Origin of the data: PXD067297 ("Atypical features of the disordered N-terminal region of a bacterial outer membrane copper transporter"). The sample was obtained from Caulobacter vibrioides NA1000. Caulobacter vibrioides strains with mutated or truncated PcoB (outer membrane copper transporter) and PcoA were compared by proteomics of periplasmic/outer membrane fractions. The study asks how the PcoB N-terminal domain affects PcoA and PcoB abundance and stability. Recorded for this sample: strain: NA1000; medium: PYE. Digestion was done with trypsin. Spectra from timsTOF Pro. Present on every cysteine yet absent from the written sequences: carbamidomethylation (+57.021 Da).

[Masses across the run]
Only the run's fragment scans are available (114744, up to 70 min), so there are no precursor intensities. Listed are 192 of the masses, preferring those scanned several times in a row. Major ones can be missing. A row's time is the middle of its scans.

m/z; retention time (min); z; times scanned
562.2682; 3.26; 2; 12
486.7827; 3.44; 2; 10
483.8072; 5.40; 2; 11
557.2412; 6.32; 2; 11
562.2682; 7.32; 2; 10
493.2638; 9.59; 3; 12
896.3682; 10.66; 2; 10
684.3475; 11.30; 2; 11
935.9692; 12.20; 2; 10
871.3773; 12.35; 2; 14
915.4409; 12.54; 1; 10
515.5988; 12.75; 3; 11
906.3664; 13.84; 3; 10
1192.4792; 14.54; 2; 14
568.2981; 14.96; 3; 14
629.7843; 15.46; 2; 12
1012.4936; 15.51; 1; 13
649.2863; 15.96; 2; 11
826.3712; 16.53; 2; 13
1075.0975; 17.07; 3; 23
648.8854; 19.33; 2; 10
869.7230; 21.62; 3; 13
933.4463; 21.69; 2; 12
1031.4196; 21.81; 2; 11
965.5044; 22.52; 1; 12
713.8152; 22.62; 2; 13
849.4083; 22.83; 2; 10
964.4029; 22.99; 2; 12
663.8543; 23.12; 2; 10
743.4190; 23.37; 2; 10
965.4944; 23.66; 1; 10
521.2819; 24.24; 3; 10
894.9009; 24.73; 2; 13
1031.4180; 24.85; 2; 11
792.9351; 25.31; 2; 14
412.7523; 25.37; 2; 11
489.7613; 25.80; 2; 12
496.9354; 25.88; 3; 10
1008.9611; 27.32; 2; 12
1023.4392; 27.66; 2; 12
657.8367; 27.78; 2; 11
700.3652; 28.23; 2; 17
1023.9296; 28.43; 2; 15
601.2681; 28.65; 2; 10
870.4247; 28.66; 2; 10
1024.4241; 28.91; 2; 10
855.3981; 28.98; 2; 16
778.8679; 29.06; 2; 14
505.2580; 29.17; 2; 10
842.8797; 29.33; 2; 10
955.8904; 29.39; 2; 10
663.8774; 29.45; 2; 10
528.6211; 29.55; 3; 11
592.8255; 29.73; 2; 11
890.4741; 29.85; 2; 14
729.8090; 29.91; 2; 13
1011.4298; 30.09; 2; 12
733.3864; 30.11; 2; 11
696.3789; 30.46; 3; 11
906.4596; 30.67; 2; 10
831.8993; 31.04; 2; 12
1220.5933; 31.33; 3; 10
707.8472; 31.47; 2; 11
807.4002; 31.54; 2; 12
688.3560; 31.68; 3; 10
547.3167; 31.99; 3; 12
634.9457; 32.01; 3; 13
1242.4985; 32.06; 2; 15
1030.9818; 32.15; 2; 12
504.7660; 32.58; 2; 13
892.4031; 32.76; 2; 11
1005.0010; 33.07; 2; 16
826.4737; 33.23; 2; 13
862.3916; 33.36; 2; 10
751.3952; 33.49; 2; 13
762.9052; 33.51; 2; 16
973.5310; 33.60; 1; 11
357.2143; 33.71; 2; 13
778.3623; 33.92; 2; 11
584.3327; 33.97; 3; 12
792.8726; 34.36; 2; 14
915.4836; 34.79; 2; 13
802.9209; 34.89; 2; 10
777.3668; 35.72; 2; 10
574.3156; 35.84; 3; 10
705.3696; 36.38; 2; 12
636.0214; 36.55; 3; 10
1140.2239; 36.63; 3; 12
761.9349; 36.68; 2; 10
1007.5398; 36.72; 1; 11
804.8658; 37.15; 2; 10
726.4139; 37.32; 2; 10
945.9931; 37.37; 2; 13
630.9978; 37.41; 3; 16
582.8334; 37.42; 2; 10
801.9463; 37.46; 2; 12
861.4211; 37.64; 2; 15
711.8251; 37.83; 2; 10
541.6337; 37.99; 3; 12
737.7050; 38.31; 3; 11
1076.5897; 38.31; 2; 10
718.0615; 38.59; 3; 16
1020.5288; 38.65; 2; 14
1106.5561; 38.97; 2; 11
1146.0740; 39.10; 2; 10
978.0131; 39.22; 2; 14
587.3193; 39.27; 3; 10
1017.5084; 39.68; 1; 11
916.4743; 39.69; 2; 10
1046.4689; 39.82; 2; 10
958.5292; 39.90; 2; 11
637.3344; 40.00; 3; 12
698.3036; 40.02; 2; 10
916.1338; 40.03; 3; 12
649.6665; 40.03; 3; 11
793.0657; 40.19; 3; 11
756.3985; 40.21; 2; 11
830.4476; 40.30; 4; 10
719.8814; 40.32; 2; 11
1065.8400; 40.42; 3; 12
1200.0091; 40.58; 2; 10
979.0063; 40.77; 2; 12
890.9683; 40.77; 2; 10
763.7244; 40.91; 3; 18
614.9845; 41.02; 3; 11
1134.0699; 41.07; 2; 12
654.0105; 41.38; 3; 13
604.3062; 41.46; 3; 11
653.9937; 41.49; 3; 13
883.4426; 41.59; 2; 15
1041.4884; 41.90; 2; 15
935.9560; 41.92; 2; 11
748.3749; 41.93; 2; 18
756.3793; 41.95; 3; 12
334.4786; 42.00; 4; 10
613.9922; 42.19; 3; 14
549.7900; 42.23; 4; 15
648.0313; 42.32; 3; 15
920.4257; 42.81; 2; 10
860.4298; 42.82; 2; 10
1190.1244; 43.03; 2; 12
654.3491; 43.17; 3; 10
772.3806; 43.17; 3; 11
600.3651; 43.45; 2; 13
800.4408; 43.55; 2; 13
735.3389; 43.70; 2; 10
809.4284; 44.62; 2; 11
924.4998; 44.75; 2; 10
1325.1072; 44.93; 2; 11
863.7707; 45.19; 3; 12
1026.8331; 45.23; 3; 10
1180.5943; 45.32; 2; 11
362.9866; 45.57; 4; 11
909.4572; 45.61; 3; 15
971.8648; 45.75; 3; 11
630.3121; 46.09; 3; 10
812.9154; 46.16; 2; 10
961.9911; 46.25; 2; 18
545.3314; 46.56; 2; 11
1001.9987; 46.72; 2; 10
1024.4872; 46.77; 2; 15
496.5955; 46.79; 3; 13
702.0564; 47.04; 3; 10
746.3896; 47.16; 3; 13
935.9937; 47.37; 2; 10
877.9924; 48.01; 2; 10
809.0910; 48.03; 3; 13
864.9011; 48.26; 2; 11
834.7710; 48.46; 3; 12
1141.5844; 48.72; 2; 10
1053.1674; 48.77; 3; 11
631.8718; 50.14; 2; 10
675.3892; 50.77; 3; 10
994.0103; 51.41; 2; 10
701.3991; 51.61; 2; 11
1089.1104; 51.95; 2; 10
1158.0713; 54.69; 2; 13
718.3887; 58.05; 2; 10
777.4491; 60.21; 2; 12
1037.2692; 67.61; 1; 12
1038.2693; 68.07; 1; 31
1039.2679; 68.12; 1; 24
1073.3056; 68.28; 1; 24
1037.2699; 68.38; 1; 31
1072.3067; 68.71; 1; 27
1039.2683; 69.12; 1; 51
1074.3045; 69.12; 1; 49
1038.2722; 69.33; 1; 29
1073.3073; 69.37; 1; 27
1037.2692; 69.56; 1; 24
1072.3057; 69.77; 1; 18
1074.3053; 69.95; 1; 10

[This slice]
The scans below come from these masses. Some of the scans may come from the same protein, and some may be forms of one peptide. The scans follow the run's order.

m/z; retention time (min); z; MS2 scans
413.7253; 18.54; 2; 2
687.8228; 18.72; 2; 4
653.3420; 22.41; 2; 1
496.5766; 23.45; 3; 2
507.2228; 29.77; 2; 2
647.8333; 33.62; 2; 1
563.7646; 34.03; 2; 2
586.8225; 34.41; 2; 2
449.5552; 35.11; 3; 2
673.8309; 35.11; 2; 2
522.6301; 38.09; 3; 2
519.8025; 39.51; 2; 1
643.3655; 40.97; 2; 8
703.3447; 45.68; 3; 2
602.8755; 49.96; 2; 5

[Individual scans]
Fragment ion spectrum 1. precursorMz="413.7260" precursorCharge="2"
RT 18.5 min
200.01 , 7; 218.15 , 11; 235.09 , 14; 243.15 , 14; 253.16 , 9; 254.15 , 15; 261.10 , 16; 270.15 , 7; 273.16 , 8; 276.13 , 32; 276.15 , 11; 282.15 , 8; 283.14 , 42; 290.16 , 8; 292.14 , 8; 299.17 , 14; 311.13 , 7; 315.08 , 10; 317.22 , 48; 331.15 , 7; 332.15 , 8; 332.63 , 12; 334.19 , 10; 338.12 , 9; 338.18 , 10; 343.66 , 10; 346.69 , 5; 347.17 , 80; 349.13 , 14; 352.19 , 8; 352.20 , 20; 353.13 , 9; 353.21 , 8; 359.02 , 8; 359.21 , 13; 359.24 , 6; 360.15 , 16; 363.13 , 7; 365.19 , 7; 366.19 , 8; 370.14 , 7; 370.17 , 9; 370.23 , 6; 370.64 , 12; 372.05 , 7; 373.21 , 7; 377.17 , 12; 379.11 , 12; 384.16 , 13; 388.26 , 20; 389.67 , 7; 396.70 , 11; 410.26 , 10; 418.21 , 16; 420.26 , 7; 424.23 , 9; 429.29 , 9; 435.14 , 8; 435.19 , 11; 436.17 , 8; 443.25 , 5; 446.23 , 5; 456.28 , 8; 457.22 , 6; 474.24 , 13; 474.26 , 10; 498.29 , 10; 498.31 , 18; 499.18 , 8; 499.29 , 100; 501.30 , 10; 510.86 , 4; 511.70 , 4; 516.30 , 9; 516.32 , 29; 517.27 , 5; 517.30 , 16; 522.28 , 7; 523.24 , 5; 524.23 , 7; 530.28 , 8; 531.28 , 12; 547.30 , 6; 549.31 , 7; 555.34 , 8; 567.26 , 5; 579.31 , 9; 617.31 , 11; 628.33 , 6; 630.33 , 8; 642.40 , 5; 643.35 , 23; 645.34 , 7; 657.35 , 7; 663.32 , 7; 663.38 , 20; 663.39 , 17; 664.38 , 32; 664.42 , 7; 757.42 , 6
Sequences that fit:
- YFQAVAK - 95%
From: Protein tyrosine phosphatase (CCNA_03050, A0A0H3CC46)
Identified fragments: y2 (218.15), a2 (283.14), y3 (317.22), internal FQA (347.17), y4 (388.26), y5-NH3 (499.29), y5 (516.32), b6-NH3 (663.32), y6 (663.38)

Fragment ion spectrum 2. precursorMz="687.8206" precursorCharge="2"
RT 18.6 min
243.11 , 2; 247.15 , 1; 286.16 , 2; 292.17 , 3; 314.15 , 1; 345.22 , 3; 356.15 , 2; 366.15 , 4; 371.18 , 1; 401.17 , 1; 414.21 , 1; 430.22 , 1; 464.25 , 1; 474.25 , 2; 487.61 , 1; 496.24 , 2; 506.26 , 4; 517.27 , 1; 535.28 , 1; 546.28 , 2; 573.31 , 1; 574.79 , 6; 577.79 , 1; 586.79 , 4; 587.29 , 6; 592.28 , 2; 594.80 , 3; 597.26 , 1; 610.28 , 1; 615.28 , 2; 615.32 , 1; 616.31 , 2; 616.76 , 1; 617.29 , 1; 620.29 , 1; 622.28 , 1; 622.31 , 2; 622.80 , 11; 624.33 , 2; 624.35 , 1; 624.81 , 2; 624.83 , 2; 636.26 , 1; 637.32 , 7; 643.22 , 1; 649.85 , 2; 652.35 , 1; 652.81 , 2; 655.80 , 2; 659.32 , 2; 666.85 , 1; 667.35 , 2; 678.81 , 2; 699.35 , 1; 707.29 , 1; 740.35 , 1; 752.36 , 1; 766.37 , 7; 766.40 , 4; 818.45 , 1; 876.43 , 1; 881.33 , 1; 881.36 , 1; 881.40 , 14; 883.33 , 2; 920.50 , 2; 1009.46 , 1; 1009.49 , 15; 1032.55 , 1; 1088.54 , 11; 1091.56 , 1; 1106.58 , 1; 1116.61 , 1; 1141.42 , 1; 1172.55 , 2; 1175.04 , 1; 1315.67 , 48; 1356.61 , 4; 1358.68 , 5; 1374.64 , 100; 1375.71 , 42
Sequences that fit:
- MAYKDEYEVAR - 99%
From: 2-oxoacid ferredoxin oxidoreductase Vor (vor, A0A0H3CCR2)
Identified fragments: y3 (345.22), b3 (366.15), y8-H2O++ (496.24), y9-H2O++ (577.79), y9++ (586.79), y9++ isotope (587.29), y5-NH3 (620.29), y10++ (622.31), y5 (637.32), p-H2O++ (678.81), y6 (766.37), y7 (881.40), y8 (1009.49), y9 (1172.55), p (1374.64)

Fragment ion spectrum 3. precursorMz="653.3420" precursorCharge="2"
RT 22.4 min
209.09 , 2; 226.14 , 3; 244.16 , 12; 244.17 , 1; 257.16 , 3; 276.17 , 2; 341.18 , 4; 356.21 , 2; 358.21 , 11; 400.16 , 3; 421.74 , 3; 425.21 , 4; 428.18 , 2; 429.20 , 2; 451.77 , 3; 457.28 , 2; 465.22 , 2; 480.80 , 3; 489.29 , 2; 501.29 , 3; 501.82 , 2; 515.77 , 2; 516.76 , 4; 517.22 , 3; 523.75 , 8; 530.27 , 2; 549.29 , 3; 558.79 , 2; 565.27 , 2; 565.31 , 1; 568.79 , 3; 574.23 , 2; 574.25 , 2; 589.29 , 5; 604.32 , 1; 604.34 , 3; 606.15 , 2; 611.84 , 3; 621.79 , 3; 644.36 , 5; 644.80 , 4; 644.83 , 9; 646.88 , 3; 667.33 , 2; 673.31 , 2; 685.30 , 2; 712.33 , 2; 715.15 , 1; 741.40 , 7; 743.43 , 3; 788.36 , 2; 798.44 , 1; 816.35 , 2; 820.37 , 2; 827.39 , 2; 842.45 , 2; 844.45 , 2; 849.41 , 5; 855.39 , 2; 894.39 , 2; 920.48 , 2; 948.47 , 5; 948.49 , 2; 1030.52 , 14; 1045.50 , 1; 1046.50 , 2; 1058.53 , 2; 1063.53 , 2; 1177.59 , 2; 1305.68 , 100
Sequences that fit:
- KFGMTHFVNPK - 99%
From: S-(hydroxymethyl)glutathione dehydrogenase (CCNA_02601, A0A0H3CCJ0)
Identified fragments: y2 (244.16), b2 (276.17), y3-NH3 (341.18), y3 (358.21), y7++ (421.74), b7++ (425.21), y4 (457.28), y9++ (515.77), internal MTHF (517.22), b5 (565.27), y10++ (589.29), y5 (604.34), p-NH3++ (644.83), b6-NH3 (685.30), y6 (741.40), y7 (842.45), b7 (849.41), a8 (920.48), b8 (948.47), y9 (1030.52), b9-NH3 (1045.50), y10 (1177.59), p (1305.68)

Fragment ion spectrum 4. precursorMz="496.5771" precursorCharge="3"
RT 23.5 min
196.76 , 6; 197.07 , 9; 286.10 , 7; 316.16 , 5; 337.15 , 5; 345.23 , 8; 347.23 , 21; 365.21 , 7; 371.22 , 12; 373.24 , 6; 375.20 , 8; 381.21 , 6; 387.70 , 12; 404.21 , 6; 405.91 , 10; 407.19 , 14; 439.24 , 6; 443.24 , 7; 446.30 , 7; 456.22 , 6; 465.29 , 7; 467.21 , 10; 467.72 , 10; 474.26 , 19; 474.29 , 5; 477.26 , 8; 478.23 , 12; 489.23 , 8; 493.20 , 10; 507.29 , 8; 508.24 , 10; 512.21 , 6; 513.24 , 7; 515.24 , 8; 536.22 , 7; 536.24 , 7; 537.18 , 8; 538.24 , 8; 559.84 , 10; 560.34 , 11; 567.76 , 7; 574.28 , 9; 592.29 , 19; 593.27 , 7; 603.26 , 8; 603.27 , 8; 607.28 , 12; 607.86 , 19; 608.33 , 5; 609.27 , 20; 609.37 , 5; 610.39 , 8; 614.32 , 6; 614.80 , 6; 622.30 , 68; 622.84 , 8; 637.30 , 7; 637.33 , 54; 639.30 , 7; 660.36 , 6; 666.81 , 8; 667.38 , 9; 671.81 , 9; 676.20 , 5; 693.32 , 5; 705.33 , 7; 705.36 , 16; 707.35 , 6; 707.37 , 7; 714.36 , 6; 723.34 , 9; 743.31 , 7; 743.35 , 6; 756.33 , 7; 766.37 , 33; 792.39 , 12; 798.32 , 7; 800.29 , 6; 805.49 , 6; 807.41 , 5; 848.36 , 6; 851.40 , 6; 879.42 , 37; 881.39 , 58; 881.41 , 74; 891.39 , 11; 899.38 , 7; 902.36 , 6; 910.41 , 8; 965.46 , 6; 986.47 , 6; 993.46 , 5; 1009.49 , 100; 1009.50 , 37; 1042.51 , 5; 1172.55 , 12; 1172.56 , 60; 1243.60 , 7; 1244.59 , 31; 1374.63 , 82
Compared with scan 2, the neutral mass is about 113.08 Da heavier. Recurring here: scan 2's y3, y5, y6, y7, y8, y9 and y10++.
Sequences that fit:
- LMAYKDEYEVAR - 99%
From: 2-oxoacid ferredoxin oxidoreductase Vor (vor, A0A0H3CCR2)
Identified fragments: b3 (316.16), y3 (345.23), internal YKD (407.19), y4 (474.26), internal YKDE (536.24), internal DEYE (537.18), y10++ (622.30), y5 (637.33), b6-NH3 (705.33), y6 (766.37), b7 (851.40), y7 (881.41), y8 (1009.50), y9 (1172.56), y10 (1243.60), y11 (1374.63)

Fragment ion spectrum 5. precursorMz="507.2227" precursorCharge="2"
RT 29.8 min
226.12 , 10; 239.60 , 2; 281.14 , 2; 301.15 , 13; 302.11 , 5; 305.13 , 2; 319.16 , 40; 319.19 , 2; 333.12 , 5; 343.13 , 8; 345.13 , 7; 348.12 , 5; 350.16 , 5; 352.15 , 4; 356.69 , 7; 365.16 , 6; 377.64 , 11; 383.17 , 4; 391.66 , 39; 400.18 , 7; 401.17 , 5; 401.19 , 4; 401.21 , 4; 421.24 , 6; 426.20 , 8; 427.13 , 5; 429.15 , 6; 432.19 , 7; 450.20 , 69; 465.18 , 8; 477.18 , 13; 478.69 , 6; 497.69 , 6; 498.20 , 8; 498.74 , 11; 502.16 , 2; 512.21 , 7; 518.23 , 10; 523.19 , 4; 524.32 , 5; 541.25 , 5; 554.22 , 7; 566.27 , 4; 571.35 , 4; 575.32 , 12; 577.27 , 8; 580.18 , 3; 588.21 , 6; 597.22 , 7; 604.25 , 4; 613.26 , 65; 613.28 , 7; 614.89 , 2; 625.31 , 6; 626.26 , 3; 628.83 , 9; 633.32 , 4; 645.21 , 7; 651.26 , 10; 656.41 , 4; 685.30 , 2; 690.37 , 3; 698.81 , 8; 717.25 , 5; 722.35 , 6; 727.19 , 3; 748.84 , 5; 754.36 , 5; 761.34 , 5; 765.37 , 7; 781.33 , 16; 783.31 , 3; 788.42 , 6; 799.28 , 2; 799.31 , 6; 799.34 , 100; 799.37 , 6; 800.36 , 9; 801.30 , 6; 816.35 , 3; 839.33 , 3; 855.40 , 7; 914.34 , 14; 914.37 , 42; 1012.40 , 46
Sequences that fit:
- VDWYMDGK - 99%
From: S-(hydroxymethyl)glutathione dehydrogenase (CCNA_02601, A0A0H3CCJ0)
Identified fragments: y3-H2O (301.15), internal DW (302.11), y3 (319.16), b3-H2O (383.17), y6-NH3++ (391.66), y6++ (400.18), b3 (401.19), y4-H2O (432.19), y4 (450.20), y5 (613.26), y6-H2O (781.33), y6 (799.34), y7 (914.37)

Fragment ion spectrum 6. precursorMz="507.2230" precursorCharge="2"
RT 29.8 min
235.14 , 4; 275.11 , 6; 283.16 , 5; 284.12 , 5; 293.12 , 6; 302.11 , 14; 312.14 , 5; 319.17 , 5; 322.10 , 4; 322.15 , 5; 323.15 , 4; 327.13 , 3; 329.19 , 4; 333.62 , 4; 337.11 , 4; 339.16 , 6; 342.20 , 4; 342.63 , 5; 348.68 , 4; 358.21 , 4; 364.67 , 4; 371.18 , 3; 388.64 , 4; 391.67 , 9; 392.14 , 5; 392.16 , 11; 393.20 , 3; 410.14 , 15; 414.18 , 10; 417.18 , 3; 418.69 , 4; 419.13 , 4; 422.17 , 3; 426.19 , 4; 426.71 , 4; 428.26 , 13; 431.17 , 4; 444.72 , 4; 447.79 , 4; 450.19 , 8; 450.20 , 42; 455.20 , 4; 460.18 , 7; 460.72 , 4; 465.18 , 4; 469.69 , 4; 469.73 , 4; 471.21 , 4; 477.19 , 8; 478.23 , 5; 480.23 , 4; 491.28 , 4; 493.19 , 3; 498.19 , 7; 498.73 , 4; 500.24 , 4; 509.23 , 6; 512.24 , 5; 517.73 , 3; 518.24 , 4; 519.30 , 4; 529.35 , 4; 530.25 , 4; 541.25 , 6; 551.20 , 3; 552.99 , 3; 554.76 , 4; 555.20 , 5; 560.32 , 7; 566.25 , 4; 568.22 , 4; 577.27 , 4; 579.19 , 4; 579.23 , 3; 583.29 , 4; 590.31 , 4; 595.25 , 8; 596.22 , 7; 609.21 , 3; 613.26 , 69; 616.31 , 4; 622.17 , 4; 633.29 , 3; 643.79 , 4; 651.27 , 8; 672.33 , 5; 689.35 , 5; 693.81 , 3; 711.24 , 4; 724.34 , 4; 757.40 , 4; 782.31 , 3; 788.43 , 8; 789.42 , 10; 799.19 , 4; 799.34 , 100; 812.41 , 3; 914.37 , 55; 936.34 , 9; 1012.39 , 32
Same precursor as scan 5 and at about the same time. The peaks in common include that scan's y3, y4, y5, y6 and y7.
Sequences that fit:
- VDWYMDGK - 99%
From: S-(hydroxymethyl)glutathione dehydrogenase (CCNA_02601, A0A0H3CCJ0)
Identified fragments: y3 (319.17), y6-NH3++ (391.67), internal YMD (410.14), y4 (450.20), y5-H2O (595.25), internal DWYM (596.22), y5 (613.26), y6-NH3 (782.31), y6 (799.34), y7 (914.37)

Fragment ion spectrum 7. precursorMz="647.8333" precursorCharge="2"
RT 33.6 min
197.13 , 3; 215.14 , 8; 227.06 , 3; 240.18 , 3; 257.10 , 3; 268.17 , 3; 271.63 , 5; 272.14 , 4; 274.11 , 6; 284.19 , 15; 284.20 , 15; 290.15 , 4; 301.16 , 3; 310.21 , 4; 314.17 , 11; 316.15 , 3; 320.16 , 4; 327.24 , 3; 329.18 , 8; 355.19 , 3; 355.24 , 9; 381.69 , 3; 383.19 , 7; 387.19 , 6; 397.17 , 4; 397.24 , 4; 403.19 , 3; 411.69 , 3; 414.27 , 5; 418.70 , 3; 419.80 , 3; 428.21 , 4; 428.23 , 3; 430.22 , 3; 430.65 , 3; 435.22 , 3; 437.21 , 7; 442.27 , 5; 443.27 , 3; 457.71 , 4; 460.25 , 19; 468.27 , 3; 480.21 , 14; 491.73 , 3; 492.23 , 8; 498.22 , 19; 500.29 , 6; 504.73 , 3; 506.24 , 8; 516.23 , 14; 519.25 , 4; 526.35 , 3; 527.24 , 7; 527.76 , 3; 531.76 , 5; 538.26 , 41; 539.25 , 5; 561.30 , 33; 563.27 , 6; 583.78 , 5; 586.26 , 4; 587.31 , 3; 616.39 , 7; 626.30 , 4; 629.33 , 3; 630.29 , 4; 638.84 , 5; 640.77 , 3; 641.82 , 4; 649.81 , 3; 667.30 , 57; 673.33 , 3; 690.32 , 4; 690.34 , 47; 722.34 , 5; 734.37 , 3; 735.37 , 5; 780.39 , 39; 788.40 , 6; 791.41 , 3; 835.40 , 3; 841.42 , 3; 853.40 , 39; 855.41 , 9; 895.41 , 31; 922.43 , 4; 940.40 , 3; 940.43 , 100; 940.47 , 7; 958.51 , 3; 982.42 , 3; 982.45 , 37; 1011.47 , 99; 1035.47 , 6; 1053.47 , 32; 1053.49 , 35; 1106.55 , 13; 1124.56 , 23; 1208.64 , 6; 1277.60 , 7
Sequences that fit:
- GLIASYETGLDR - 99%
From: 2-oxoacid ferredoxin oxidoreductase Vor (vor, A0A0H3CCR2)
Identified fragments: b3 (284.20), y2 (290.15), a4 (327.24), b4 (355.24), internal TGLD (387.19), a5 (414.27), internal IASY (435.22), b5 (442.27), y4 (460.25), y9++ (506.24), y5 (561.30), b6-H2O (587.31), p-H2O++ (638.84), y6 (690.34), b7 (734.37), b8 (835.40), y7 (853.40), y8-H2O (922.43), y8 (940.43), y9 (1011.47), y10-H2O (1106.55), y10 (1124.56)

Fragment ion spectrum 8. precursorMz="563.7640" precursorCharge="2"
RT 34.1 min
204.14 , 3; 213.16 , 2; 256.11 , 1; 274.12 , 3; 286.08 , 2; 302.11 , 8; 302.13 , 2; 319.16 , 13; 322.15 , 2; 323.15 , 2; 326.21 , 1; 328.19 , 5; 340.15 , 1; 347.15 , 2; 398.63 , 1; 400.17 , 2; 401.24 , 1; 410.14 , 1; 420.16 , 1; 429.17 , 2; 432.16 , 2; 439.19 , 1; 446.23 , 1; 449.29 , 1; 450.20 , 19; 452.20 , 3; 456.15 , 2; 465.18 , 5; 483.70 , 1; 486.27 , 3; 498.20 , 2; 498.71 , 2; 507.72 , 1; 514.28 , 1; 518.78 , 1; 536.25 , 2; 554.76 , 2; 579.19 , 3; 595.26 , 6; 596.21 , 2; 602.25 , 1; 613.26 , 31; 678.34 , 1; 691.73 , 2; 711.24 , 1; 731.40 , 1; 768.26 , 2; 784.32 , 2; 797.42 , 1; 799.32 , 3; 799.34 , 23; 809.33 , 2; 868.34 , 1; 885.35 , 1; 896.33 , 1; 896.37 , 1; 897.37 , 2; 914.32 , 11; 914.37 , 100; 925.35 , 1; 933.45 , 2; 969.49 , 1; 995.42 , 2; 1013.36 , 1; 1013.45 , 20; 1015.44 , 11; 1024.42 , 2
Compared with scan 6, the neutral mass is about 113.08 Da heavier. Shared peaks include that scan's y3, y4, y5, y6 and y7.
Sequences that fit:
- IVDWYMDGK - 99%
From: S-(hydroxymethyl)glutathione dehydrogenase (CCNA_02601, A0A0H3CCJ0)
Identified fragments: y2 (204.14), b2 (213.16), internal DW-CO (274.12), internal DW (302.11), y3-NH3 (302.13), y3 (319.16), b3 (328.19), y6++ (400.17), y4 (450.20), internal DWY (465.18), y8-NH3++ (498.71), p-H2O++ (554.76), y5-H2O (595.26), internal DWYM (596.21), y5 (613.26), y6 (799.34), y7-H2O (896.37), y7 (914.37), y8-H2O (995.42), y8 (1013.45)

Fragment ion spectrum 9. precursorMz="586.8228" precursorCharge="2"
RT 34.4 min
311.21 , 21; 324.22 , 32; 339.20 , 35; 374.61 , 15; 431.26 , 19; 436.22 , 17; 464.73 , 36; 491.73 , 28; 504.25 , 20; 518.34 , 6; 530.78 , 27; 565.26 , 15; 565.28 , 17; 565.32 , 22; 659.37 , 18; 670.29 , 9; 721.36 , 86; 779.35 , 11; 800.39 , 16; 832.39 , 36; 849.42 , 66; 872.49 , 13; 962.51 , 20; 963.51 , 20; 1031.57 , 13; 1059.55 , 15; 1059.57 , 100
Sequences that fit:
- IPLQGVENFR - 99%
From: Protein tyrosine phosphatase (CCNA_03050, A0A0H3CC46)
Identified fragments: b3 (324.22), internal PLQ (339.20), y3 (436.22), y4 (565.28), y6 (721.36), y7-NH3 (832.39), y7 (849.42), y8 (962.51), y8 isotope (963.51), y9 (1059.55)

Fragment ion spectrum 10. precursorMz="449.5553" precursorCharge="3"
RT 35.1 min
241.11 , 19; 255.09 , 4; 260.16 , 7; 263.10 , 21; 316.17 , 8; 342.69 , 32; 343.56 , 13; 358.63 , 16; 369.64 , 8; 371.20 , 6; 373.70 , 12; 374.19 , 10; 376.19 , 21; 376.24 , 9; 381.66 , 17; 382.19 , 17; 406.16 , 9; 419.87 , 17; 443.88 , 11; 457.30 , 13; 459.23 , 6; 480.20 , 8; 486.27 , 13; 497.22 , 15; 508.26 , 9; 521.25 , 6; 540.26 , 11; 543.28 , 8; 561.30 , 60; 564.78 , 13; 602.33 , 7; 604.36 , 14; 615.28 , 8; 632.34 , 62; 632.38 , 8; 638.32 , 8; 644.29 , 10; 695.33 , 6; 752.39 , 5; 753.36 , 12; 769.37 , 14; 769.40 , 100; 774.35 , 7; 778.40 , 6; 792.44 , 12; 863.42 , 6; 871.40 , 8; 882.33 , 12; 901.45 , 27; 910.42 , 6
Sequences that fit:
- AFDLMHAGESIR - 90%
From: S-(hydroxymethyl)glutathione dehydrogenase (CCNA_02601, A0A0H3CCJ0)
Identified fragments: internal FDL (376.19), p-NH3+++ (443.88), y4-H2O (486.27), internal DLMH (497.22), y5-H2O (543.28), y5 (561.30), y10++ (564.78), y6 (632.34), y11++ (638.32), y7 (769.40)

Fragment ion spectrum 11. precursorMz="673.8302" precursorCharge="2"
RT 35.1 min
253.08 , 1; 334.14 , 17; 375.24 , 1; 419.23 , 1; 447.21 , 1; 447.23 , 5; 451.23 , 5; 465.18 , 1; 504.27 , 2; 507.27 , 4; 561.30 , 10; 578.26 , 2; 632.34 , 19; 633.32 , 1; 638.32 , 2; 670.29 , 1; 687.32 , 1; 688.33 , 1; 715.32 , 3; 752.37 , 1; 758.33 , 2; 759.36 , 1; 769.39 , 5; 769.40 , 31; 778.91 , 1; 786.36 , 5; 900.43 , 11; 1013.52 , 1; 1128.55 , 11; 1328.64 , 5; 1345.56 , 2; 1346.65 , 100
The same neutral mass as scan 10, at another charge and at about the same time. Shared peaks include scan 10's y5, y6, y7 and y11++.
Sequences that fit:
- AFDLMHAGESIR - 99%
From: S-(hydroxymethyl)glutathione dehydrogenase (CCNA_02601, A0A0H3CCJ0)
Identified fragments: b3 (334.14), y3 (375.24), b4 (447.23), y4 (504.27), y9++ (507.27), y5 (561.30), b5 (578.26), y6 (632.34), y11++ (638.32), a6 (687.32), b6 (715.32), y7-NH3 (752.37), y7 (769.40), b7 (786.36), y8 (900.43), y9 (1013.52), y10 (1128.55), p (1346.65)

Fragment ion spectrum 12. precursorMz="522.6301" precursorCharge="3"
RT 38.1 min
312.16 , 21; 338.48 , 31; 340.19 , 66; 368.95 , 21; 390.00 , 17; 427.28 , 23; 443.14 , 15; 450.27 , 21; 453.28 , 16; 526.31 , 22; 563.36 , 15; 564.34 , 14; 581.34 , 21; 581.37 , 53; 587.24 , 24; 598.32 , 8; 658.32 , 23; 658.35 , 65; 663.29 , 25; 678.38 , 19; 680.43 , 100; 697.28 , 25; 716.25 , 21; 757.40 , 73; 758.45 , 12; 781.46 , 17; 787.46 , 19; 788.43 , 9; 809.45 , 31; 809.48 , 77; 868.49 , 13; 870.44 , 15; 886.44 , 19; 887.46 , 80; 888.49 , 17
Sequences that fit:
- KPLEIVEVDLEGPK - 90%
From: S-(hydroxymethyl)glutathione dehydrogenase (CCNA_02601, A0A0H3CCJ0)
Identified fragments: internal PLE (340.19), b4-H2O (450.27), b5-H2O (563.36), b5-NH3 (564.34), b5 (581.37), y6 (658.35), b6 (680.43), y7 (757.40), b7 (809.48), y8 (886.44)

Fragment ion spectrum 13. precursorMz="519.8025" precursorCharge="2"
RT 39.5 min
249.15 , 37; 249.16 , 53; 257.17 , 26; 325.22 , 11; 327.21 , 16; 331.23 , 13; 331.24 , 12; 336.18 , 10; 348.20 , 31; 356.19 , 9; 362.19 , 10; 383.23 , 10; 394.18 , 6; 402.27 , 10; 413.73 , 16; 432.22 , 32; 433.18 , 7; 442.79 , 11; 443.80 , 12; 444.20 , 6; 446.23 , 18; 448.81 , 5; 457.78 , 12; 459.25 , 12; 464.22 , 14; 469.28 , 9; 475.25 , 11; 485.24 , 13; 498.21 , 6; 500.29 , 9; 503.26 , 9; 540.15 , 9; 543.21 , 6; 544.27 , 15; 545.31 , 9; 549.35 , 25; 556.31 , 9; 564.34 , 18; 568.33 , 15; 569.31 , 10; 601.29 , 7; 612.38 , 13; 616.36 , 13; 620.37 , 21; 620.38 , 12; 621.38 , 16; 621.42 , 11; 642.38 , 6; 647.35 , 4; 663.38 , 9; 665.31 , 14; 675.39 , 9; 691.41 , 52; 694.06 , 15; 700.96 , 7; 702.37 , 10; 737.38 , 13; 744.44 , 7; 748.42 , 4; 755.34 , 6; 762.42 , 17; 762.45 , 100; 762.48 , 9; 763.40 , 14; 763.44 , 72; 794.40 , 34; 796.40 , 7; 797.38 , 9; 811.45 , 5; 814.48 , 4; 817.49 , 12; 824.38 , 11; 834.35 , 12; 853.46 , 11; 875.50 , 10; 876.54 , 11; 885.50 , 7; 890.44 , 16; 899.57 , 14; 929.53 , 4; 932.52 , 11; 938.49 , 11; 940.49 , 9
Sequences that fit:
- YLAAAFAAIK - 99%
From: Protein tyrosine phosphatase (CCNA_03050, A0A0H3CC46)
Identified fragments: internal LAAA (327.21), y3 (331.24), b3 (348.20), y4 (402.27), y5 (549.35), y6 (620.38), y8 (762.45)

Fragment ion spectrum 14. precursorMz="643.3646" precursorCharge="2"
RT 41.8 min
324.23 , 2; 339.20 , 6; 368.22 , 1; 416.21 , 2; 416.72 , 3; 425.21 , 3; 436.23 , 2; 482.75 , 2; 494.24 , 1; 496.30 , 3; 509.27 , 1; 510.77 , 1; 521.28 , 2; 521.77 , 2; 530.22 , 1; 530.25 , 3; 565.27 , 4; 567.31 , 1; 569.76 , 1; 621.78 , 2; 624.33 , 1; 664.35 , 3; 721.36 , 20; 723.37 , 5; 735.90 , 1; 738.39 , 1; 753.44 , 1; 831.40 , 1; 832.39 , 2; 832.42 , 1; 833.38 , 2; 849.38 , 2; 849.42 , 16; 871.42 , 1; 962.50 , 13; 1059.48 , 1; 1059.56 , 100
Compared with scan 9, the neutral mass is about 113.08 Da heavier. Shared peaks include scan 9's y3, y4, y6, y7, y8 and y9.
Sequences that fit:
- LIPLQGVENFR - 99%
From: Protein tyrosine phosphatase (CCNA_03050, A0A0H3CC46)
Identified fragments: b3 (324.23), internal PLQ (339.20), y7-H2O++ (416.21), y7++ (425.21), y3 (436.23), y9-H2O++ (521.28), y9-NH3++ (521.77), y4 (565.27), internal PLQGVE (624.33), y5 (664.35), y6 (721.36), y7-H2O (831.40), y7-NH3 (832.39), y7 (849.42), y8 (962.50), y9 (1059.56)

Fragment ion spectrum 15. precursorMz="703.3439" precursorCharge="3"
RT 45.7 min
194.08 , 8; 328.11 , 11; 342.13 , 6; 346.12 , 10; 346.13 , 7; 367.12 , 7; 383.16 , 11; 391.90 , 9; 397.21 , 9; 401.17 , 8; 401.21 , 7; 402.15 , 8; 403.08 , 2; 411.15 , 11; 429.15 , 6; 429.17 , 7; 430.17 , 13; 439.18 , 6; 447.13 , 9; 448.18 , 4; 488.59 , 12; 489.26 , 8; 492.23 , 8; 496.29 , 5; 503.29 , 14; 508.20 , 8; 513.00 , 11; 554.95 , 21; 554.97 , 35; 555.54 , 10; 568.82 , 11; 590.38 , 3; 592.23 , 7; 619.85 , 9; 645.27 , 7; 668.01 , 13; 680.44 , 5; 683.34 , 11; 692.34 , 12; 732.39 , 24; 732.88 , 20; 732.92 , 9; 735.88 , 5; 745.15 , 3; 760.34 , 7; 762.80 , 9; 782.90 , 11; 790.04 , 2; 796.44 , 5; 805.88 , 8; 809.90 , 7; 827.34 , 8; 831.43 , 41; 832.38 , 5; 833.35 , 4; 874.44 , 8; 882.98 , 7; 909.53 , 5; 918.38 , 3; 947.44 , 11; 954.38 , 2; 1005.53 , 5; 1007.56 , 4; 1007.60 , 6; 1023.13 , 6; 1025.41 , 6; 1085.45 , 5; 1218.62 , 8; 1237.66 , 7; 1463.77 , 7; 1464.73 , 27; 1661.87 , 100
Sequences that fit:
- EDTTPTPETMPLDALIAHR - 90%
From: 2-oxoacid ferredoxin oxidoreductase Vor (vor, A0A0H3CCR2)
Identified fragments: b3-H2O (328.11), b3 (346.13), internal TTPT (401.21), b4-H2O (429.17), y4 (496.29), y9++ (503.29), y10++ (568.82), b6 (645.27), y13++ (732.39), y14++ (782.90), y15++ (831.43), b10-H2O (1085.45), y11 (1237.66), y13 (1463.77), y15 (1661.87)

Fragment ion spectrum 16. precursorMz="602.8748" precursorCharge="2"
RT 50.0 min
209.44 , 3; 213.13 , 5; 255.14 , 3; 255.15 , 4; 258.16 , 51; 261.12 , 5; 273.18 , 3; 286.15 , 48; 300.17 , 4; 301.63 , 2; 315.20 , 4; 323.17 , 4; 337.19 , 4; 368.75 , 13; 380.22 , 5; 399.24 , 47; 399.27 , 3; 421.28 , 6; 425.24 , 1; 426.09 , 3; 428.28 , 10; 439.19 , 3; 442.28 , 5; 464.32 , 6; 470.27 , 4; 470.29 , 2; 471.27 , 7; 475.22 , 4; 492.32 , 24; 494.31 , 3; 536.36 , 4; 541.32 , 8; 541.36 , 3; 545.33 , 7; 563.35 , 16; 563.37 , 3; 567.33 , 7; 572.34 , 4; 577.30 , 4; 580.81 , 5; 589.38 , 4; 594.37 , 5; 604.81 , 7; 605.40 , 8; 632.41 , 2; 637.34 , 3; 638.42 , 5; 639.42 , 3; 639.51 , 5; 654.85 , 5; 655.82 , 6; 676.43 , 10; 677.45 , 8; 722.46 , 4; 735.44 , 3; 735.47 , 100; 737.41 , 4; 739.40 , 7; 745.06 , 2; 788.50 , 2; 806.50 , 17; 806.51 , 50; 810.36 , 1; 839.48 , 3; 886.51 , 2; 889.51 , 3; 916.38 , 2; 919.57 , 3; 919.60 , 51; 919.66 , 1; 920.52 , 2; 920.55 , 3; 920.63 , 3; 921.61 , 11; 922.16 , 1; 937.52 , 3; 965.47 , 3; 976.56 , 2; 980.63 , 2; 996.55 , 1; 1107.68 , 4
Sequences that fit:
- VWLAPPLLAPK - 99%
From: 2-oxoacid ferredoxin oxidoreductase Vor (vor, A0A0H3CCR2)
Identified fragments: a2 (258.16), b2 (286.15), internal WL (300.17), y3 (315.20), b3 (399.24), internal PPLL (421.28), y4 (428.28), a4 (442.28), b4 (470.27), internal PPLLA (492.32), y5 (541.36), b5 (567.33), p-NH3++ (594.37), y6 (638.42), y7 (735.47), y8 (806.51), y9 (919.60)

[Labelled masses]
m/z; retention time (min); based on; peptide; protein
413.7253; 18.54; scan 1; YFQAVAK; Protein tyrosine phosphatase (A0A0H3CC46)
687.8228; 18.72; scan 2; MAYKDEYEVAR; vor
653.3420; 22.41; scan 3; KFGMTHFVNPK; S-(hydroxymethyl)glutathione dehydrogenase (A0A0H3CCJ0)
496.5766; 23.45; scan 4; LMAYKDEYEVAR; vor
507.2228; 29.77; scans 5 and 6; VDWYMDGK; S-(hydroxymethyl)glutathione dehydrogenase (A0A0H3CCJ0)
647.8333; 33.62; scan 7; GLIASYETGLDR; vor
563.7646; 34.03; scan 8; IVDWYMDGK; S-(hydroxymethyl)glutathione dehydrogenase (A0A0H3CCJ0)
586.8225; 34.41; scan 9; IPLQGVENFR; Protein tyrosine phosphatase (A0A0H3CC46)
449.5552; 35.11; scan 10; AFDLMHAGESIR; S-(hydroxymethyl)glutathione dehydrogenase (A0A0H3CCJ0)
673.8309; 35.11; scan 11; AFDLMHAGESIR; S-(hydroxymethyl)glutathione dehydrogenase (A0A0H3CCJ0)
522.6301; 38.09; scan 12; KPLEIVEVDLEGPK; S-(hydroxymethyl)glutathione dehydrogenase (A0A0H3CCJ0)
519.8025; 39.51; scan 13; YLAAAFAAIK; Protein tyrosine phosphatase (A0A0H3CC46)
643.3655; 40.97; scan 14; LIPLQGVENFR; Protein tyrosine phosphatase (A0A0H3CC46)
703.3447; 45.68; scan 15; EDTTPTPETMPLDALIAHR; vor
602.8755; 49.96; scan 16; VWLAPPLLAPK; vor

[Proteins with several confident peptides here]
- Scans 1, 9, 13 and 14: 4 peptides of Protein tyrosine phosphatase (CCNA_03050, A0A0H3CC46). These scans cover residues 4-14, 131-137 and 218-227 of its 257 residues.
- Scans 2, 4, 7, 15 and 16: 5 peptides of 2-oxoacid ferredoxin oxidoreductase Vor (vor, A0A0H3CCR2). These scans cover residues 926-944, 994-1005, 1027-1037 and 1085-1096 of its 1146 residues.
- Scans 3, 5, 6, 8, 10, 11 and 12: 5 peptides of S-(hydroxymethyl)glutathione dehydrogenase (CCNA_02601, A0A0H3CCJ0). These scans cover residues 13-26, 229-239, 326-334 and 353-364 of its 369 residues.